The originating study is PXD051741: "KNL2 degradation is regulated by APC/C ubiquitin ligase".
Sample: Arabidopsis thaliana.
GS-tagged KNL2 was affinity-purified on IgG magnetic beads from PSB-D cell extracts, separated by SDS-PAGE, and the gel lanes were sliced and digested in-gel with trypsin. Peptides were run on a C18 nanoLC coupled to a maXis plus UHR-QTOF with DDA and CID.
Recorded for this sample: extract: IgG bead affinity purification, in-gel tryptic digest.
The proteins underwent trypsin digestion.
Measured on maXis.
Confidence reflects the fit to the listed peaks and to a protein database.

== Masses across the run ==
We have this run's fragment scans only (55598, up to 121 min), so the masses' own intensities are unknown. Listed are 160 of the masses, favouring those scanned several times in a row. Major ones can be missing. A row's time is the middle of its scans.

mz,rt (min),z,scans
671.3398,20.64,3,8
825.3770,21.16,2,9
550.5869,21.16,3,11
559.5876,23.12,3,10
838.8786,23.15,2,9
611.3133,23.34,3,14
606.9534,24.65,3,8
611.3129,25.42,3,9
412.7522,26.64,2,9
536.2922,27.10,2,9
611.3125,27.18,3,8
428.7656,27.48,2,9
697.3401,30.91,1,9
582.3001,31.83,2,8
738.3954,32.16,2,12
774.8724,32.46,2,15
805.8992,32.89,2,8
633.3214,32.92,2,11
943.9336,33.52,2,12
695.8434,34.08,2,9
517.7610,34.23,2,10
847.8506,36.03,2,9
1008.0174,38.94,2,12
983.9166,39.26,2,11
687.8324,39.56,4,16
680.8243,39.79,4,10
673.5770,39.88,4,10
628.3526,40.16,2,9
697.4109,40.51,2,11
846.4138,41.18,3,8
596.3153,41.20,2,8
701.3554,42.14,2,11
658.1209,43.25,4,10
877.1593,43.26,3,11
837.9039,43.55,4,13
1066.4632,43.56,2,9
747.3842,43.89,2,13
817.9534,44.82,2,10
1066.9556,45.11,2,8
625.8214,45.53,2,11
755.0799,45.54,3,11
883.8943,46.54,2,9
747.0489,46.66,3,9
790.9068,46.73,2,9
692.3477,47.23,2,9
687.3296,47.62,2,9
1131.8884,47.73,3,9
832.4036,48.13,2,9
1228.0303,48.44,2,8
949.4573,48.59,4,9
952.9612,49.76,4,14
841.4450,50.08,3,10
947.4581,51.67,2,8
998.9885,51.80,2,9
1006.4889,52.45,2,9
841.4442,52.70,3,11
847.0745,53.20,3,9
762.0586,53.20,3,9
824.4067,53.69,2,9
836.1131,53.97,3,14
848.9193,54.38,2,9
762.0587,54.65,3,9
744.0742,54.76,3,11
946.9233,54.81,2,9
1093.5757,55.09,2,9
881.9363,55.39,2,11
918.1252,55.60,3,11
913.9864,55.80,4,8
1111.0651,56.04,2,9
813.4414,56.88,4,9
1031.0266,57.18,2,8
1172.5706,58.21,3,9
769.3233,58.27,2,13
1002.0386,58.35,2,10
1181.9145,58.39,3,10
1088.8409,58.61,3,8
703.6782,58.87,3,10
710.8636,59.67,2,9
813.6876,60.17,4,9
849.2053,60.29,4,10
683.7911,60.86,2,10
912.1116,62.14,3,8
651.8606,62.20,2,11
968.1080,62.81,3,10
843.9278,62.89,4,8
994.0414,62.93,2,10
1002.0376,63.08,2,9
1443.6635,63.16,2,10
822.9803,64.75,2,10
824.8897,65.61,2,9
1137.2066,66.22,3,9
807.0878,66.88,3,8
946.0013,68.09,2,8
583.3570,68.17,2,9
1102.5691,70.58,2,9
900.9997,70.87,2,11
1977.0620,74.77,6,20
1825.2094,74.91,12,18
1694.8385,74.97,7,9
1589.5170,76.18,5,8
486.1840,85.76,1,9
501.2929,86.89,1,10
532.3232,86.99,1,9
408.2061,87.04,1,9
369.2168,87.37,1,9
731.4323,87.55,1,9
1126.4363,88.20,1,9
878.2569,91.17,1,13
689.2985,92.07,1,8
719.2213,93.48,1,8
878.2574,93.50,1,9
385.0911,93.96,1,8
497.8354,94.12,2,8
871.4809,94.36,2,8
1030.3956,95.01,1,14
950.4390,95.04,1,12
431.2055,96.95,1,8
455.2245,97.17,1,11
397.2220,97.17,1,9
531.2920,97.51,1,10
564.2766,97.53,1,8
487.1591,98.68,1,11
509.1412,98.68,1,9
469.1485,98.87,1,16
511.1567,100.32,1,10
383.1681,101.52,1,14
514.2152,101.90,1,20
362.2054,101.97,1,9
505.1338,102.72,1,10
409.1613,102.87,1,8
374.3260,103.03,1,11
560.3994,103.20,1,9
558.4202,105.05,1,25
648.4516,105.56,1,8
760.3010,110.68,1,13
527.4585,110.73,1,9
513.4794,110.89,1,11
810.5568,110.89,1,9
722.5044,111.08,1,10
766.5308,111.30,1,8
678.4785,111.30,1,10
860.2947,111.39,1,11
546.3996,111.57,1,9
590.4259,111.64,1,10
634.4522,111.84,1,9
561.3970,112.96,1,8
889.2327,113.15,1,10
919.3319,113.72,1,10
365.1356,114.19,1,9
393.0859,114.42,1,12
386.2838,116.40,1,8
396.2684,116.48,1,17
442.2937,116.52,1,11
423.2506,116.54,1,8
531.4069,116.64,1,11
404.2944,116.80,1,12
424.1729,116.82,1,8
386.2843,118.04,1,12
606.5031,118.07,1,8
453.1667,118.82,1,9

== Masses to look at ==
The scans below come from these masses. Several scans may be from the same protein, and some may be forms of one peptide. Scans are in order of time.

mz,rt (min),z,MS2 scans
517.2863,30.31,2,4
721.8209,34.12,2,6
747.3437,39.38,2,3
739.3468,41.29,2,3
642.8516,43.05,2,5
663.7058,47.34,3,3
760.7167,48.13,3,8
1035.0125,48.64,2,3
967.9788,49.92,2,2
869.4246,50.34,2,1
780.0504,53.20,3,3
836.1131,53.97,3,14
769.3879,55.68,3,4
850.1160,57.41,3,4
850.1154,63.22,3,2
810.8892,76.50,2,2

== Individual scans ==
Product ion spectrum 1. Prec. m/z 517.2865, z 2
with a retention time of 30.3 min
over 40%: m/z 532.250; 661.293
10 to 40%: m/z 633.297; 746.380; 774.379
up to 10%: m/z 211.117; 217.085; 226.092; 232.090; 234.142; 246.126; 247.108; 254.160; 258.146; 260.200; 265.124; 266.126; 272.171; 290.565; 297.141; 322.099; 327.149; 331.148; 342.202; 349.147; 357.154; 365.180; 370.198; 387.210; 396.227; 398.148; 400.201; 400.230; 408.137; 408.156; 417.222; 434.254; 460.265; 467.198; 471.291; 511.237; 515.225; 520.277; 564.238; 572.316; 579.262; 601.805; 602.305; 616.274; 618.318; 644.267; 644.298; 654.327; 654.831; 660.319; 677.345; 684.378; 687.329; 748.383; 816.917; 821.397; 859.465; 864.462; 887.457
Proposed peptides:
  (+26.02)-ARYDEIIK, probability 0.80
Source protein: Elongation factor 1-alpha 1 (A1, P0DH99), if the peptide is right
Fragment annotation: 260.200 is y2 +IK, 254.160 is b2 +(+26.02)-AR, 417.222 is b3 +Y, 532.250 is b4 +D, 661.293 is b5 +E, 331.148 is b5^2, 774.379 is b6 +I, 887.457 is b7 +I, 400.201 is b3-17, 515.225 is b4-17, 644.267 is b5-17, 633.297 is a5, 746.380 is a6, 859.465 is a7, 408.137 is YDE internal, 564.238 is RYDE internal

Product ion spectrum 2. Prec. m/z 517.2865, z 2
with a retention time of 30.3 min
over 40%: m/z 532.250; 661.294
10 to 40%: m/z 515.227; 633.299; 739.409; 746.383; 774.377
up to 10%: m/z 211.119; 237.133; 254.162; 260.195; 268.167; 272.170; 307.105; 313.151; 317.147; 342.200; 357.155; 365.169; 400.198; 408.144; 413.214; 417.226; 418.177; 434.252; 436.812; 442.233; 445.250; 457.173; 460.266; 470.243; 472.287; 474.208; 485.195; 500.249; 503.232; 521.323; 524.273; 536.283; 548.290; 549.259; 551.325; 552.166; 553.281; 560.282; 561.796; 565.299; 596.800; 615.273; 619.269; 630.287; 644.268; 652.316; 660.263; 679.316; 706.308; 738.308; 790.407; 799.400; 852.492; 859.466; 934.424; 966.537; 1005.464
Proposed peptides:
  (+26.02)-ARYDEIIK, probability 0.85
Source protein: Elongation factor 1-alpha 1 (A1, P0DH99)
Fragment annotation: 260.195 is y2 +IK, 254.162 is b2 +(+26.02)-AR, 417.226 is b3 +Y, 532.250 is b4 +D, 661.294 is b5 +E, 774.377 is b6 +I, 237.133 is b2-17, 400.198 is b3-17, 515.227 is b4-17, 644.268 is b5-17, 633.299 is a5, 746.383 is a6

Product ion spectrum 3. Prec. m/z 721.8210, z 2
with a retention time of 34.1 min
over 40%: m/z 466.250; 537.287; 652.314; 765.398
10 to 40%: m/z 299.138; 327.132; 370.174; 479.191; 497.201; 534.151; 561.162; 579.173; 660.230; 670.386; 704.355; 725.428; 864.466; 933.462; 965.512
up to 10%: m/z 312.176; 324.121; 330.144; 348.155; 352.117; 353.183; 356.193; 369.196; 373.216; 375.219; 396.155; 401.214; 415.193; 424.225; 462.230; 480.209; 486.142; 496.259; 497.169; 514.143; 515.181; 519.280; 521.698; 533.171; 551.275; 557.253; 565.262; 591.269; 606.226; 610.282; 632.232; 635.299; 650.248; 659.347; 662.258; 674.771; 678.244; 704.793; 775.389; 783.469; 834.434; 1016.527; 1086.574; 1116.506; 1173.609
Proposed peptides:
  YYC(+47.98)TVIDAPGHR, probability 0.90
Source protein: Elongation factor 1-alpha 1 (A1, P0DH99)
Fragment annotation: 312.176 is y2 +HR, 369.196 is y3 +G, 466.250 is y4 +P, 537.287 is y5 +A, 652.314 is y6 +D, 765.398 is y7 +I, 864.466 is y8 +V, 965.512 is y9 +T, 1116.506 is y10 +C(+47.98), 327.132 is b2 +YY, 579.173 is b4 +C(+47.98)T, 678.244 is b5 +V, 424.225 is y8-17^2, 561.162 is b4-18, 660.230 is b5-18, 299.138 is a2, 650.248 is a5, 352.117 is C(+47.98)TV internal, 515.181 is YC(+47.98)TV internal

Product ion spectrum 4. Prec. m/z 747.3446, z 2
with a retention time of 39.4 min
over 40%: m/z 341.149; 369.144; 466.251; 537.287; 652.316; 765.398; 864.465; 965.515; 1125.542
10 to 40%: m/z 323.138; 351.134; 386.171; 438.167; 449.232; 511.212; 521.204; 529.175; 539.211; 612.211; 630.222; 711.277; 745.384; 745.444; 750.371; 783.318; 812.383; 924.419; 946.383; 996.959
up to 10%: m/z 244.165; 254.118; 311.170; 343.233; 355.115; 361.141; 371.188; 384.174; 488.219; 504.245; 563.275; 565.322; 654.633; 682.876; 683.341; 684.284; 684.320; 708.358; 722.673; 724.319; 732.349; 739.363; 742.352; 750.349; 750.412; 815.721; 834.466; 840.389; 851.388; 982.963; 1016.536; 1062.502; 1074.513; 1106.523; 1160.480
Compared with scan 3, the neutral mass is about 51.05 Da heavier. Shared peaks include that scan's y4, y5, y6, y7, y8 and y9. Shifted by that mass: that scan's b4 to 630.222.
Proposed peptides:
  (+42.01)-YYC(+57.02)TVIDAPGHR, probability 0.85
Source protein: Elongation factor 1-alpha 1 (A1, P0DH99)
Fragment annotation: 466.251 is y4, 537.287 is y5 +A, 652.316 is y6 +D, 765.398 is y7 +I, 864.465 is y8 +V, 965.515 is y9 +T, 1125.542 is y10 +C(+57.02), 563.275 is y10^2, 369.144 is b2 +(+42.01)-YY, 529.175 is b3 +C(+57.02), 630.222 is b4 +T, 351.134 is b2-18, 612.211 is b4-18, 711.277 is b5-18, 341.149 is a2

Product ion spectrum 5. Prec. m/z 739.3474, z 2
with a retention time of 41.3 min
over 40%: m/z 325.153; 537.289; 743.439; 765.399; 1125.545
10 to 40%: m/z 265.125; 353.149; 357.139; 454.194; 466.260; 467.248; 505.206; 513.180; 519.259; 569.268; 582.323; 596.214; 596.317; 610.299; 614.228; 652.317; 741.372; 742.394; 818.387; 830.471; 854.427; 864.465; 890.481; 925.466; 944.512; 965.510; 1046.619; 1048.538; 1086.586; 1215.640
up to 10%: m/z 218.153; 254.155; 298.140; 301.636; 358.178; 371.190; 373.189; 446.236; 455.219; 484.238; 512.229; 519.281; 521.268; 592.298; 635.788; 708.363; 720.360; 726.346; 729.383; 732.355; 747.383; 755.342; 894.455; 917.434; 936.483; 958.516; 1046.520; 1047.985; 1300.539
Relative to scan 4, the neutral mass is about 15.99 Da lighter. Recurring here: that scan's y5, y6, y7, y8, y9 and y10. Moved by the same mass: that scan's b2 to 353.149, b3 to 513.180, b4 to 614.228.
Proposed peptides:
  (+26.02)-YYC(+57.02)TVIDAPGHR, probability 0.90
Source protein: Elongation factor 1-alpha 1 (A1, P0DH99)
Fragment annotation: 537.289 is y5, 652.317 is y6 +D, 765.399 is y7 +I, 864.465 is y8 +V, 965.510 is y9 +T, 1125.545 is y10 +C(+57.02), 353.149 is b2 +(+26.02)-YY, 513.180 is b3 +C(+57.02), 614.228 is b4 +T, 747.383 is y7-18, 596.214 is b4-18, 325.153 is a2

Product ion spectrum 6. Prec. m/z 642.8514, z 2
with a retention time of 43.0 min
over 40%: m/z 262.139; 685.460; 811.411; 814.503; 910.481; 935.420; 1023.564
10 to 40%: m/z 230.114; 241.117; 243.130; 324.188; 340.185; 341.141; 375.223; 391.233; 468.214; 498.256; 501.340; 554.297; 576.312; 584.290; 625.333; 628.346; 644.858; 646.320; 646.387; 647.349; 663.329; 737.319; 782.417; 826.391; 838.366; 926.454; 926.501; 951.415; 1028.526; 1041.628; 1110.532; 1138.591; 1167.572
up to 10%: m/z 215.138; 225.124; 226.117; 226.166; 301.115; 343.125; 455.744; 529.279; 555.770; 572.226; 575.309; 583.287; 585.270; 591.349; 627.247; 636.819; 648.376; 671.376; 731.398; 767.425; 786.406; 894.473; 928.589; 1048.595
Proposed peptides:
  SFK(+28.03)YAWVLDK, probability 0.85
Source protein: Elongation factor 1-alpha 1 (A1, P0DH99)
Fragment annotation: 262.139 is y2 +DK, 375.223 is y3 +L, 894.473 is y7, 391.233 is b3 +SFK(+28.03), 554.297 is b4 +Y, 625.333 is b5 +A, 811.411 is b6 +W, 910.481 is b7 +V, 455.744 is b7^2, 1023.564 is b8 +L, 1138.591 is b9 +D

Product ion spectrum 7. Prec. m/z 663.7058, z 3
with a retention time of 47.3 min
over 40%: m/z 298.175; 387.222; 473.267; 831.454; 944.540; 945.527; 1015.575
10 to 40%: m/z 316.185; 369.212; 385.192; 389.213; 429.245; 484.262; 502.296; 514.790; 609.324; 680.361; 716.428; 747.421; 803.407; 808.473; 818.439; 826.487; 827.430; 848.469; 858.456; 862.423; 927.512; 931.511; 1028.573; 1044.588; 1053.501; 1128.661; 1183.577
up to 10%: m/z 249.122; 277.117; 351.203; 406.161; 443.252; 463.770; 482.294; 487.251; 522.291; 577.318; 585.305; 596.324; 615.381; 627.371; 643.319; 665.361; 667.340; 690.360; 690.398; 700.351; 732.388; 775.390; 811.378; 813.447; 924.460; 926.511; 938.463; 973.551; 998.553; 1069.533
Proposed peptides:
  IKPGMVVTFAPTGLTTEVK, probability 0.90
Source protein: Elongation factor 1-alpha 1 (A1, P0DH99)
Fragment annotation: 577.318 is y5, 690.398 is y6 +L, 747.421 is y7 +G, 848.469 is y8 +T, 945.527 is y9 +P, 473.267 is y9^2, 826.487 is b8, 973.551 is b9 +F, 1044.588 is b10 +A, 927.512 is y9-18, 998.553 is y10-18, 808.473 is b8-18, 298.175 is LTT-18 internal, 316.185 is LTT internal, 369.212 is PTGL internal, 385.192 is PGMV internal, 585.305 is PGMVVT internal

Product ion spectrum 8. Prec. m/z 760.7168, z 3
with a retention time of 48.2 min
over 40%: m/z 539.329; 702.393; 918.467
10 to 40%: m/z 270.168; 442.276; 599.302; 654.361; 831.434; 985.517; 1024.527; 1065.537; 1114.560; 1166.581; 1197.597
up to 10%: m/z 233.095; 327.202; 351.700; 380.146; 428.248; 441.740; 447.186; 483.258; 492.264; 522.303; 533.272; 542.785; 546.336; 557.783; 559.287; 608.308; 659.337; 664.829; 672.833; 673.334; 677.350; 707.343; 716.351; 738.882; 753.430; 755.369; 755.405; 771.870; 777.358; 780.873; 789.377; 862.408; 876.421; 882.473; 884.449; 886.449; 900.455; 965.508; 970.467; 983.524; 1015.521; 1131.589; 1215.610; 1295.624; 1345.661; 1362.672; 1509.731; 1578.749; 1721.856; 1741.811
Proposed peptides:
  MTPTKPMVVETFSEYPPLGR, probability 0.99
Source protein: Elongation factor 1-alpha 1 (A1, P0DH99)
Fragment annotation: 442.276 is y4, 539.329 is y5 +P, 270.168 is y5^2, 702.393 is y6 +Y, 351.700 is y6^2, 831.434 is y7 +E, 918.467 is y8 +S, 1065.537 is y9 +F, 533.272 is y9^2, 1166.581 is y10 +T, 1295.624 is y11 +E, 1721.856 is y15, 1024.527 is y18^2 +PTK, 233.095 is b2 +MT, 559.287 is b5 +PTK, 886.449 is b8 +PMV, 985.517 is b9 +V, 1114.560 is b10 +E, 557.783 is b10^2, 1215.610 is b11 +T, 608.308 is b11^2, 1362.672 is b12 +F, 1578.749 is b14 +SE, 1741.811 is b15 +Y, 522.303 is y5-17, 900.455 is y8-18, 1015.521 is y18-18^2, 1197.597 is b11-18, 599.302 is b11-18^2, 1345.661 is b12-17, 672.833 is b12-18^2, 673.334 is b12-17^2, 716.351 is b13-18^2, 780.873 is b14-18^2, 862.408 is b15-18^2, 327.202 is PTK internal, 380.146 is SEY internal, 428.248 is TPTK internal, 654.361 is PTKPMV internal

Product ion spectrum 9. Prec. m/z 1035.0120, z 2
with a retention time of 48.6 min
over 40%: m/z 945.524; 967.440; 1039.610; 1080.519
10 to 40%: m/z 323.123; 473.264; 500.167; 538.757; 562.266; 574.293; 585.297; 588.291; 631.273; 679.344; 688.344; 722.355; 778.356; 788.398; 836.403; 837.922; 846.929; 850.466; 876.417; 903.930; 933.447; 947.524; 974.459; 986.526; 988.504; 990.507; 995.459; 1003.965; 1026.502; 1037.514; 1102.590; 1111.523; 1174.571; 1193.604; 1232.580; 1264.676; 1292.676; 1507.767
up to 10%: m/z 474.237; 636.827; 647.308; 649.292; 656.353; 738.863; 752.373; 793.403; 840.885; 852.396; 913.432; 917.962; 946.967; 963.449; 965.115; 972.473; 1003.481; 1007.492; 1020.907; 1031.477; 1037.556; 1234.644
Proposed peptides:
  GAANFTSQVIIMNHPGQIGN, probability 0.90
Source protein: Elongation factor 1-alpha 1 (A1, P0DH99)
Fragment annotation: 585.297 is y6, 722.355 is y7 +H, 836.403 is y8 +N, 967.440 is y9 +M, 1080.519 is y10 +I, 1193.604 is y11 +I, 1292.676 is y12 +V, 1507.767 is y14 +SQ, 562.266 is b6, 649.292 is b7 +S, 876.417 is b9 +QV, 1102.590 is b11 +II, 631.273 is b7-18, 972.473 is b10-17, 1026.502 is precursor-17^2

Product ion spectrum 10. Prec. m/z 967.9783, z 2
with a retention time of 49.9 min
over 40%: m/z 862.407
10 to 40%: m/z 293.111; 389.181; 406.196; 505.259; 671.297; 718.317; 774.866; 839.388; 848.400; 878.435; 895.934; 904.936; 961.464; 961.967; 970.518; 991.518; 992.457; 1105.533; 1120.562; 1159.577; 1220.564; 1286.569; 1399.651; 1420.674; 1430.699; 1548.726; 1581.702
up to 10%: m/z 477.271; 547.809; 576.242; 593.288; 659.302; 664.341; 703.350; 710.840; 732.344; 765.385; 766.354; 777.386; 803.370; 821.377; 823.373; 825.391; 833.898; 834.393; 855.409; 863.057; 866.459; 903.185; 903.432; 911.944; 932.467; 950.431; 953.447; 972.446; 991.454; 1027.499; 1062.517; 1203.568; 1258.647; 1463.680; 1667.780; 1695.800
Proposed peptides:
  YEIVN(+0.98)GVVEVEGAAEEVK, probability 0.75
Source protein: Nucleosome assembly protein 1;2 (NAP1;2, Q9ZUP3), if the peptide is right
Fragment annotation: 703.350 is y7, 1159.577 is y11, 1258.647 is y12 +V, 1430.699 is y14 +N(+0.98)G, 765.385 is y15^2 +V, 293.111 is b2 +YE, 406.196 is b3 +I, 505.259 is b4 +V, 659.302 is b6-18, 477.271 is a4

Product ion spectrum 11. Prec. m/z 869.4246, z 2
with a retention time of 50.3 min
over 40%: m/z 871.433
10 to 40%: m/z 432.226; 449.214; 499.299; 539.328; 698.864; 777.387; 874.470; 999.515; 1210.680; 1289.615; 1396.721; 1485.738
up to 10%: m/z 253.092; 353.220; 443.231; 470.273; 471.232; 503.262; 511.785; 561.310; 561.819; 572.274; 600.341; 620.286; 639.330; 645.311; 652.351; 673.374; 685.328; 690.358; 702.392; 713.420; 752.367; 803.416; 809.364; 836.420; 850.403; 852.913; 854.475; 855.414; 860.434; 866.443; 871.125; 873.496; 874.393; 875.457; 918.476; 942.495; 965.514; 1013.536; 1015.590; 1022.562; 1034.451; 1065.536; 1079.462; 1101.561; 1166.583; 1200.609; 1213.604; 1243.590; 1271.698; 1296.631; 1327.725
Against scan 8, the neutral mass is about 542.29 Da lighter. Shared peaks include that scan's y5, y6, y9 and y10. Shifted by that mass: scan 8's b9 to 443.231 (b4 here), b10 to 572.274 (b5 here).
Proposed peptides:
  PM(+15.99)VVETFSEYPPLGR, probability 0.85
Source protein: Elongation factor 1-alpha 1 (A1, P0DH99)
Fragment annotation: 539.328 is y5, 702.392 is y6 +Y, 1065.536 is y9 +FSE, 1166.583 is y10 +T, 443.231 is b4, 572.274 is b5 +E

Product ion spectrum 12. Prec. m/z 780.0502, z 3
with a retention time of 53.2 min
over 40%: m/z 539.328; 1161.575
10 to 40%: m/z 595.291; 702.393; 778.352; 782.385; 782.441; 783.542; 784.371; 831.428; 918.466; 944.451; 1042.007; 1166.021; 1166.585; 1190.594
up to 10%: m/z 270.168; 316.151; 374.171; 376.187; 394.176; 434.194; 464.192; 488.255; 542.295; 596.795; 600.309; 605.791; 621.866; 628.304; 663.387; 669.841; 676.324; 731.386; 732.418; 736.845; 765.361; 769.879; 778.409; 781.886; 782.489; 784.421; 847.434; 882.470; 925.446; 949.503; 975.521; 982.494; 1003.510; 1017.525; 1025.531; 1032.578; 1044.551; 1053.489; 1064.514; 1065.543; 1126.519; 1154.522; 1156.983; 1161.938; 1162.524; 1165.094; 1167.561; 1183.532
Proposed peptides:
  (+42.01)-MTPTKPM(+15.99)VVETFSEYPPLGR, probability 0.25
  (+42.01)-M(+15.99)TPTKPMVVETFSEYPPLGR, probability 0.10
Source protein: Elongation factor 1-alpha 1 (A1, P0DH99), if the peptide is right
Fragment annotation for the first candidate: 539.328 is y5, 270.168 is y5^2, 702.393 is y6 +Y, 831.428 is y7 +E, 918.466 is y8 +S, 1065.543 is y9 +F, 1166.585 is y10 +T, 944.451 is b8, 1025.531 is b9-18, 628.304 is b11-18^2

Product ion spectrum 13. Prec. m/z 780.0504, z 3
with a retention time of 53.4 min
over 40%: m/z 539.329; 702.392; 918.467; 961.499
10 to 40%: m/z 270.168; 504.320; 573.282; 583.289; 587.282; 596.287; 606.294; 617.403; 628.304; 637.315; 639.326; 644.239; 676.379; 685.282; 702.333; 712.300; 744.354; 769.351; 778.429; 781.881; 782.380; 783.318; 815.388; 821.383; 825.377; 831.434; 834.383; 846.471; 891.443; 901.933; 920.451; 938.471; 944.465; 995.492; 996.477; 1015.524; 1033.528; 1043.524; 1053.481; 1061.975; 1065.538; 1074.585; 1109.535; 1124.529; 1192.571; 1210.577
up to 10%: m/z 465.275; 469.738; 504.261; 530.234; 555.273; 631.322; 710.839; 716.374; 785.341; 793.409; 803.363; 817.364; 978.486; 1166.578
Proposed peptides:
  (+42.01)-MTPTKPM(+15.99)VVETFSEYPPLGR, probability 0.30
  (+42.01)-M(+15.99)TPTKPMVVETFSEYPPLGR, probability 0.05
Source protein: Elongation factor 1-alpha 1 (A1, P0DH99), if the peptide is right
Fragment annotation for the first candidate: 539.329 is y5, 270.168 is y5^2, 702.392 is y6 +Y, 831.434 is y7 +E, 918.467 is y8 +S, 1065.538 is y9 +F, 1166.578 is y10 +T, 944.465 is b8, 1043.524 is b9 +V, 637.315 is b11^2 +ET, 710.839 is b12^2 +F, 583.289 is b5-18, 628.304 is b11-18^2, 702.333 is b12-17^2, 1015.524 is a9

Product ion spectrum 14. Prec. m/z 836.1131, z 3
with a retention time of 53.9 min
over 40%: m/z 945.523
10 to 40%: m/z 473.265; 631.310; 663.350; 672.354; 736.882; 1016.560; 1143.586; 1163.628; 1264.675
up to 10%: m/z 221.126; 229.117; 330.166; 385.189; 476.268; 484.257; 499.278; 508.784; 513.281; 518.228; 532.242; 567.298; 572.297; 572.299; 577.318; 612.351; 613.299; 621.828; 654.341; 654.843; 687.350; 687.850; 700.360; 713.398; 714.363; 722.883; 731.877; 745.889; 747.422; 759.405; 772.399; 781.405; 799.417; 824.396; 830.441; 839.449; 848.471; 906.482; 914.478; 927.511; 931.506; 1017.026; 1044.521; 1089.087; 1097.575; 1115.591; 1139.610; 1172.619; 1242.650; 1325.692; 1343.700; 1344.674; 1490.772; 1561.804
Against scan 7, this peptide measures about 517.22 Da heavier. The peaks in common include that scan's y5, y7, y8, y9 and y9^2. Shifted by that mass: scan 7's b8 to 1343.700 (b13 here), b9 to 1490.772 (b14 here), b10 to 1561.804 (b15 here).
Proposed peptides:
  VETGMIKPGMVVTFAPTGLTTEVK, probability 0.99
Source protein: Elongation factor 1-alpha 1 (A1, P0DH99)
Fragment annotation: 476.268 is y4, 577.318 is y5 +T, 747.422 is y7 +GL, 848.471 is y8 +T, 945.523 is y9 +P, 473.265 is y9^2, 1016.560 is y10 +A, 508.784 is y10^2, 1163.628 is y11 +F, 1264.675 is y12 +T, 1089.087 is y21^2, 1139.610 is y22^2 +T, 229.117 is b2 +VE, 330.166 is b3 +T, 518.228 is b5 +GM, 631.310 is b6 +I, 759.405 is b7 +K, 1044.521 is b10 +PGM, 1143.586 is b11 +V, 572.299 is b11^2, 1242.650 is b12 +V, 621.828 is b12^2, 1343.700 is b13 +T, 672.354 is b13^2, 1490.772 is b14 +F, 745.889 is b14^2, 1561.804 is b15 +A, 781.405 is b15^2, 927.511 is y9-18, 613.299 is b6-18, 1325.692 is b13-18, 663.350 is b13-18^2, 736.882 is b14-18^2, 772.399 is b15-18^2, 1115.591 is a11, 830.441 is precursor-17^3, 385.189 is PGMV internal, 484.257 is PGMVV internal

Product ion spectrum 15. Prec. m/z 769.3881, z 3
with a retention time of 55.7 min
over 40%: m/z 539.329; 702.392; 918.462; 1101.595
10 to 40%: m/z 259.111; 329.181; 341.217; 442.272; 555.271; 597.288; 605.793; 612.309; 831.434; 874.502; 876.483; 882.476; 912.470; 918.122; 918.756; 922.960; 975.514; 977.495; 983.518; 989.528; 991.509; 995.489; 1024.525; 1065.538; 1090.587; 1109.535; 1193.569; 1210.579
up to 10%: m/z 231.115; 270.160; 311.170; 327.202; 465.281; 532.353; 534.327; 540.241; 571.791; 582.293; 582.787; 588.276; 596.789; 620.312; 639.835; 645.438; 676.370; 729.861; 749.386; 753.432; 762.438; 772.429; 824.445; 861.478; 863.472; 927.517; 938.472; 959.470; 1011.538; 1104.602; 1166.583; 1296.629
Against scan 8, the neutral mass is about 26.01 Da heavier. Recurring here: scan 8's y4, y5, y6, y7, y8, y9, y10 and y18^2. Moved by the same mass: scan 8's b2 to 259.111, b8 to 912.470, b9 to 1011.538.
Proposed peptides:
  (+26.02)-MTPTKPMVVETFSEYPPLGR, probability 0.85
Source protein: Elongation factor 1-alpha 1 (A1, P0DH99)
Fragment annotation: 442.272 is y4, 539.329 is y5 +P, 702.392 is y6 +Y, 831.434 is y7 +E, 918.462 is y8 +S, 1065.538 is y9 +F, 1166.583 is y10 +T, 1024.525 is y18^2, 259.111 is b2 +(+26.02)-MT, 912.470 is b8, 1011.538 is b9 +V, 612.309 is b11-18^2, 729.861 is b13-17^2, 231.115 is a2, 327.202 is PTK internal

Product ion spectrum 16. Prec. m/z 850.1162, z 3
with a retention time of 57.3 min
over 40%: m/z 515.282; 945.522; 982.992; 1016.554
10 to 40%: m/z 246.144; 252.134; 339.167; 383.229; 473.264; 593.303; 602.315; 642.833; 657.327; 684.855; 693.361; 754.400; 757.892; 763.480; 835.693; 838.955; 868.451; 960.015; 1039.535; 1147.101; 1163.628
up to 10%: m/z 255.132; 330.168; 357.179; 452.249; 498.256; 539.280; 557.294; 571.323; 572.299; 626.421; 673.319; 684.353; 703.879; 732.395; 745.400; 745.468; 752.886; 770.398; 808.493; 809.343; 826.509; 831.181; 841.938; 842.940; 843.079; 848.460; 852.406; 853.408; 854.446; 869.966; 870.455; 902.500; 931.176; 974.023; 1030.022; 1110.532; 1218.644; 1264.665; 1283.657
Proposed peptides:
  (+26.02)-VETGMIKPGM(+15.99)VVTFAPTGLTTEVK, probability 0.20
  (+26.02)-VETGM(+15.99)IKPGMVVTFAPTGLTTEVK, probability 0.15
Source protein: Elongation factor 1-alpha 1 (A1, P0DH99), if the peptide is right
Fragment annotation for the first candidate: 848.460 is y8, 945.522 is y9 +P, 473.264 is y9^2, 1016.554 is y10 +A, 1163.628 is y11 +F, 1264.665 is y12 +T, 255.132 is b2 +(+26.02)-VE, 657.327 is b6, 593.303 is b11^2, 642.833 is b12^2 +V, 693.361 is b13^2 +T, 684.353 is b13-18^2, 684.855 is b13-17^2, 757.892 is b14-18^2, 841.938 is b16-18^2, 330.168 is TEV internal

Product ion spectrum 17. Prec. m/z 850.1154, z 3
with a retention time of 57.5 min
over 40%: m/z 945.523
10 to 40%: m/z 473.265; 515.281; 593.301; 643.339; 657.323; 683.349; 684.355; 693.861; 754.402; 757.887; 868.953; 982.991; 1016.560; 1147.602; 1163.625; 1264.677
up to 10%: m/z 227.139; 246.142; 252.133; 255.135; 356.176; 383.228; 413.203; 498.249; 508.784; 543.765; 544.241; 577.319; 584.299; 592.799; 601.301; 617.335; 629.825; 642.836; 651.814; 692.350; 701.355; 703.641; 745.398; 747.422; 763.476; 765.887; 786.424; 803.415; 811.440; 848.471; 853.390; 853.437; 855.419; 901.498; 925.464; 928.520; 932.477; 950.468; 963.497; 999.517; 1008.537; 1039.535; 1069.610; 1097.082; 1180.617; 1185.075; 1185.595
Against scan 14, this peptide measures about 42.01 Da heavier. The peaks in common include scan 14's y7, y8, y9, y9^2, y10, y10^2, y11 and y12. Shifted by that mass, divided by the ion's charge: scan 14's b11 to 1185.595, b11^2 to 593.301, b12^2 to 642.836.
Proposed peptides:
  (+26.02)-VETGMIKPGM(+15.99)VVTFAPTGLTTEVK, probability 0.80
Source protein: Elongation factor 1-alpha 1 (A1, P0DH99), if the peptide is right
Fragment annotation: 577.319 is y5, 747.422 is y7 +GL, 848.471 is y8 +T, 945.523 is y9 +P, 473.265 is y9^2, 1016.560 is y10 +A, 508.784 is y10^2, 1163.625 is y11 +F, 1264.677 is y12 +T, 1097.082 is y21^2, 1147.602 is y22^2 +T, 255.135 is b2 +(+26.02)-VE, 356.176 is b3 +T, 413.203 is b4 +G, 544.241 is b5 +M, 657.323 is b6 +I, 543.765 is b10^2, 1185.595 is b11 +V, 593.301 is b11^2, 642.836 is b12^2 +V, 584.299 is b11-18^2, 684.355 is b13-18^2, 757.887 is b14-18^2, 227.139 is a2, 601.301 is PGM(+15.99)VVT internal

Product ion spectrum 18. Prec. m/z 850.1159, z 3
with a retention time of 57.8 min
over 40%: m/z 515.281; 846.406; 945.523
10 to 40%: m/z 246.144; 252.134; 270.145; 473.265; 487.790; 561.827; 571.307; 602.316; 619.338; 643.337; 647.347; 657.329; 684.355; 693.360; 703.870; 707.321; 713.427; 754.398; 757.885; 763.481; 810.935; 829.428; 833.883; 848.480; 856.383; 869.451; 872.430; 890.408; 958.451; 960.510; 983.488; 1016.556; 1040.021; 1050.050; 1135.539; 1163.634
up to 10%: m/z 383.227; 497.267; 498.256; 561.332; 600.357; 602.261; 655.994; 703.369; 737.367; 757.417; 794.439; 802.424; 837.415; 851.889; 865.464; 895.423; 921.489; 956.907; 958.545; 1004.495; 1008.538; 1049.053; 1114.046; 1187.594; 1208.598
Proposed peptides:
  (+26.02)-VETGMIKPGM(+15.99)VVTFAPTGLTTEVK, probability 0.35
Source protein: Elongation factor 1-alpha 1 (A1, P0DH99), if the peptide is right
Fragment annotation: 848.480 is y8, 945.523 is y9 +P, 473.265 is y9^2, 1016.556 is y10 +A, 1163.634 is y11 +F, 657.329 is b6, 693.360 is b13^2, 802.424 is b15^2 +FA, 865.464 is b8-17, 921.489 is b9-18, 684.355 is b13-18^2, 757.885 is b14-18^2, 252.134 is APT-18 internal, 270.145 is APT internal, 571.307 is PTGLTT internal

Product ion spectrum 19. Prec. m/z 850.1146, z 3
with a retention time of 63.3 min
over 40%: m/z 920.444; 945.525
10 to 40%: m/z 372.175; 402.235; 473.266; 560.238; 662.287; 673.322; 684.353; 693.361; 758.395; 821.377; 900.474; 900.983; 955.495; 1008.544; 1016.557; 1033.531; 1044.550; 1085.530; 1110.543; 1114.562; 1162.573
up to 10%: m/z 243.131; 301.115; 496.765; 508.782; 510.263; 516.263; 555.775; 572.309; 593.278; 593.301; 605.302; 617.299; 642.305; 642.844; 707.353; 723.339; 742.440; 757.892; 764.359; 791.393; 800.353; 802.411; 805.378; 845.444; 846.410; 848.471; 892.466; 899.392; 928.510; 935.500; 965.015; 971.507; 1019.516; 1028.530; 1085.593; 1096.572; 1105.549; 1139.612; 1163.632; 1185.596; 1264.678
Proposed peptides:
  (+42.01)-VETGMIKPGMVVTFAPTGLTTEVK, probability 0.35
Source protein: Elongation factor 1-alpha 1 (A1, P0DH99), if the peptide is right
Fragment annotation: 848.471 is y8, 945.525 is y9 +P, 473.266 is y9^2, 1016.557 is y10 +A, 508.782 is y10^2, 1163.632 is y11 +F, 1264.678 is y12 +T, 1139.612 is y22^2, 372.175 is b3 +(+42.01)-VET, 560.238 is b5 +GM, 673.322 is b6 +I, 955.495 is b9 +KPG, 1185.596 is b11 +MV, 593.301 is b11^2, 642.844 is b12^2 +V, 693.361 is b13^2 +T, 802.411 is b15^2 +FA, 928.510 is y9-17, 684.353 is b13-18^2, 757.892 is b14-18^2, 758.395 is b14-17^2, 892.466 is b17-18^2, 1028.530 is b20-17^2, 243.131 is a2

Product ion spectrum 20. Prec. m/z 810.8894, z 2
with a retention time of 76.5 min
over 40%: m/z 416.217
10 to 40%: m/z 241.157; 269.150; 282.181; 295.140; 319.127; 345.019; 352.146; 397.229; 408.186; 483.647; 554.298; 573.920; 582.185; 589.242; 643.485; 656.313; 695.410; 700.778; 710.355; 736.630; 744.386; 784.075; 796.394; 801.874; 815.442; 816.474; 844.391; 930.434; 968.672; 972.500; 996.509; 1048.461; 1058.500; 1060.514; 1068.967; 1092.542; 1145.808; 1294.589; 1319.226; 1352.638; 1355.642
Proposed peptides:
  (+26.02)-LEFFFDQNPYFK, probability 0.90
Source protein: Nucleosome assembly protein 1;2 (NAP1;2, Q9ZUP3) (or a close relative)
Fragment annotation: 554.298 is y4, 796.394 is y6 +QN, 1058.500 is y8 +FD, 1352.638 is y10 +FF, 269.150 is b2 +(+26.02)-LE, 416.217 is b3 +F, 710.355 is b5 +FF, 241.157 is a2, 801.874 is precursor-18^2

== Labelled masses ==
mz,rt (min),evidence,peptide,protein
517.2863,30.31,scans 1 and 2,(+26.02)-ARYDEIIK,A1
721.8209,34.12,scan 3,YYC(+47.98)TVIDAPGHR,A1
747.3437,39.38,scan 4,(+42.01)-YYC(+57.02)TVIDAPGHR,A1
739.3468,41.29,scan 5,(+26.02)-YYC(+57.02)TVIDAPGHR,A1
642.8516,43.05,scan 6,SFK(+28.03)YAWVLDK,A1
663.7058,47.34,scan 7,IKPGMVVTFAPTGLTTEVK,A1
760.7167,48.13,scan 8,MTPTKPMVVETFSEYPPLGR,A1
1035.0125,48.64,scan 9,GAANFTSQVIIMNHPGQIGN,A1
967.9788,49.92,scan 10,YEIVN(+0.98)GVVEVEGAAEEVK (uncertain),"NAP1;2, if the peptide is right"
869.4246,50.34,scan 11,PM(+15.99)VVETFSEYPPLGR,A1
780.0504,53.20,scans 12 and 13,(+42.01)-MTPTKPM(+15.99)VVETFSEYPPLGR (only a guess),"A1, if the peptide is right"
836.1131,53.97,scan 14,VETGMIKPGMVVTFAPTGLTTEVK,A1
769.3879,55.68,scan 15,(+26.02)-MTPTKPMVVETFSEYPPLGR,A1
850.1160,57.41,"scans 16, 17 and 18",(+26.02)-VETGMIKPGM(+15.99)VVTFAPTGLTTEVK (uncertain),"A1, if the peptide is right"
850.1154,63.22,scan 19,(+42.01)-VETGMIKPGMVVTFAPTGLTTEVK (only a guess),"A1, if the peptide is right"
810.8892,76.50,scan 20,(+26.02)-LEFFFDQNPYFK,NAP1;2 (or a close relative)

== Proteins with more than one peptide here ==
- Scans 2, 3, 4, 5, 6, 7, 8, 9, 11, 14 and 15: 8 peptides of Elongation factor 1-alpha 1 (A1, P0DH99). These scans cover residues 53-62, 85-96, 165-172, 255-278, 324-343 and 392-411 of its 449 residues. Scans 1, 12, 13, 16, 17, 18 and 19 may belong here too.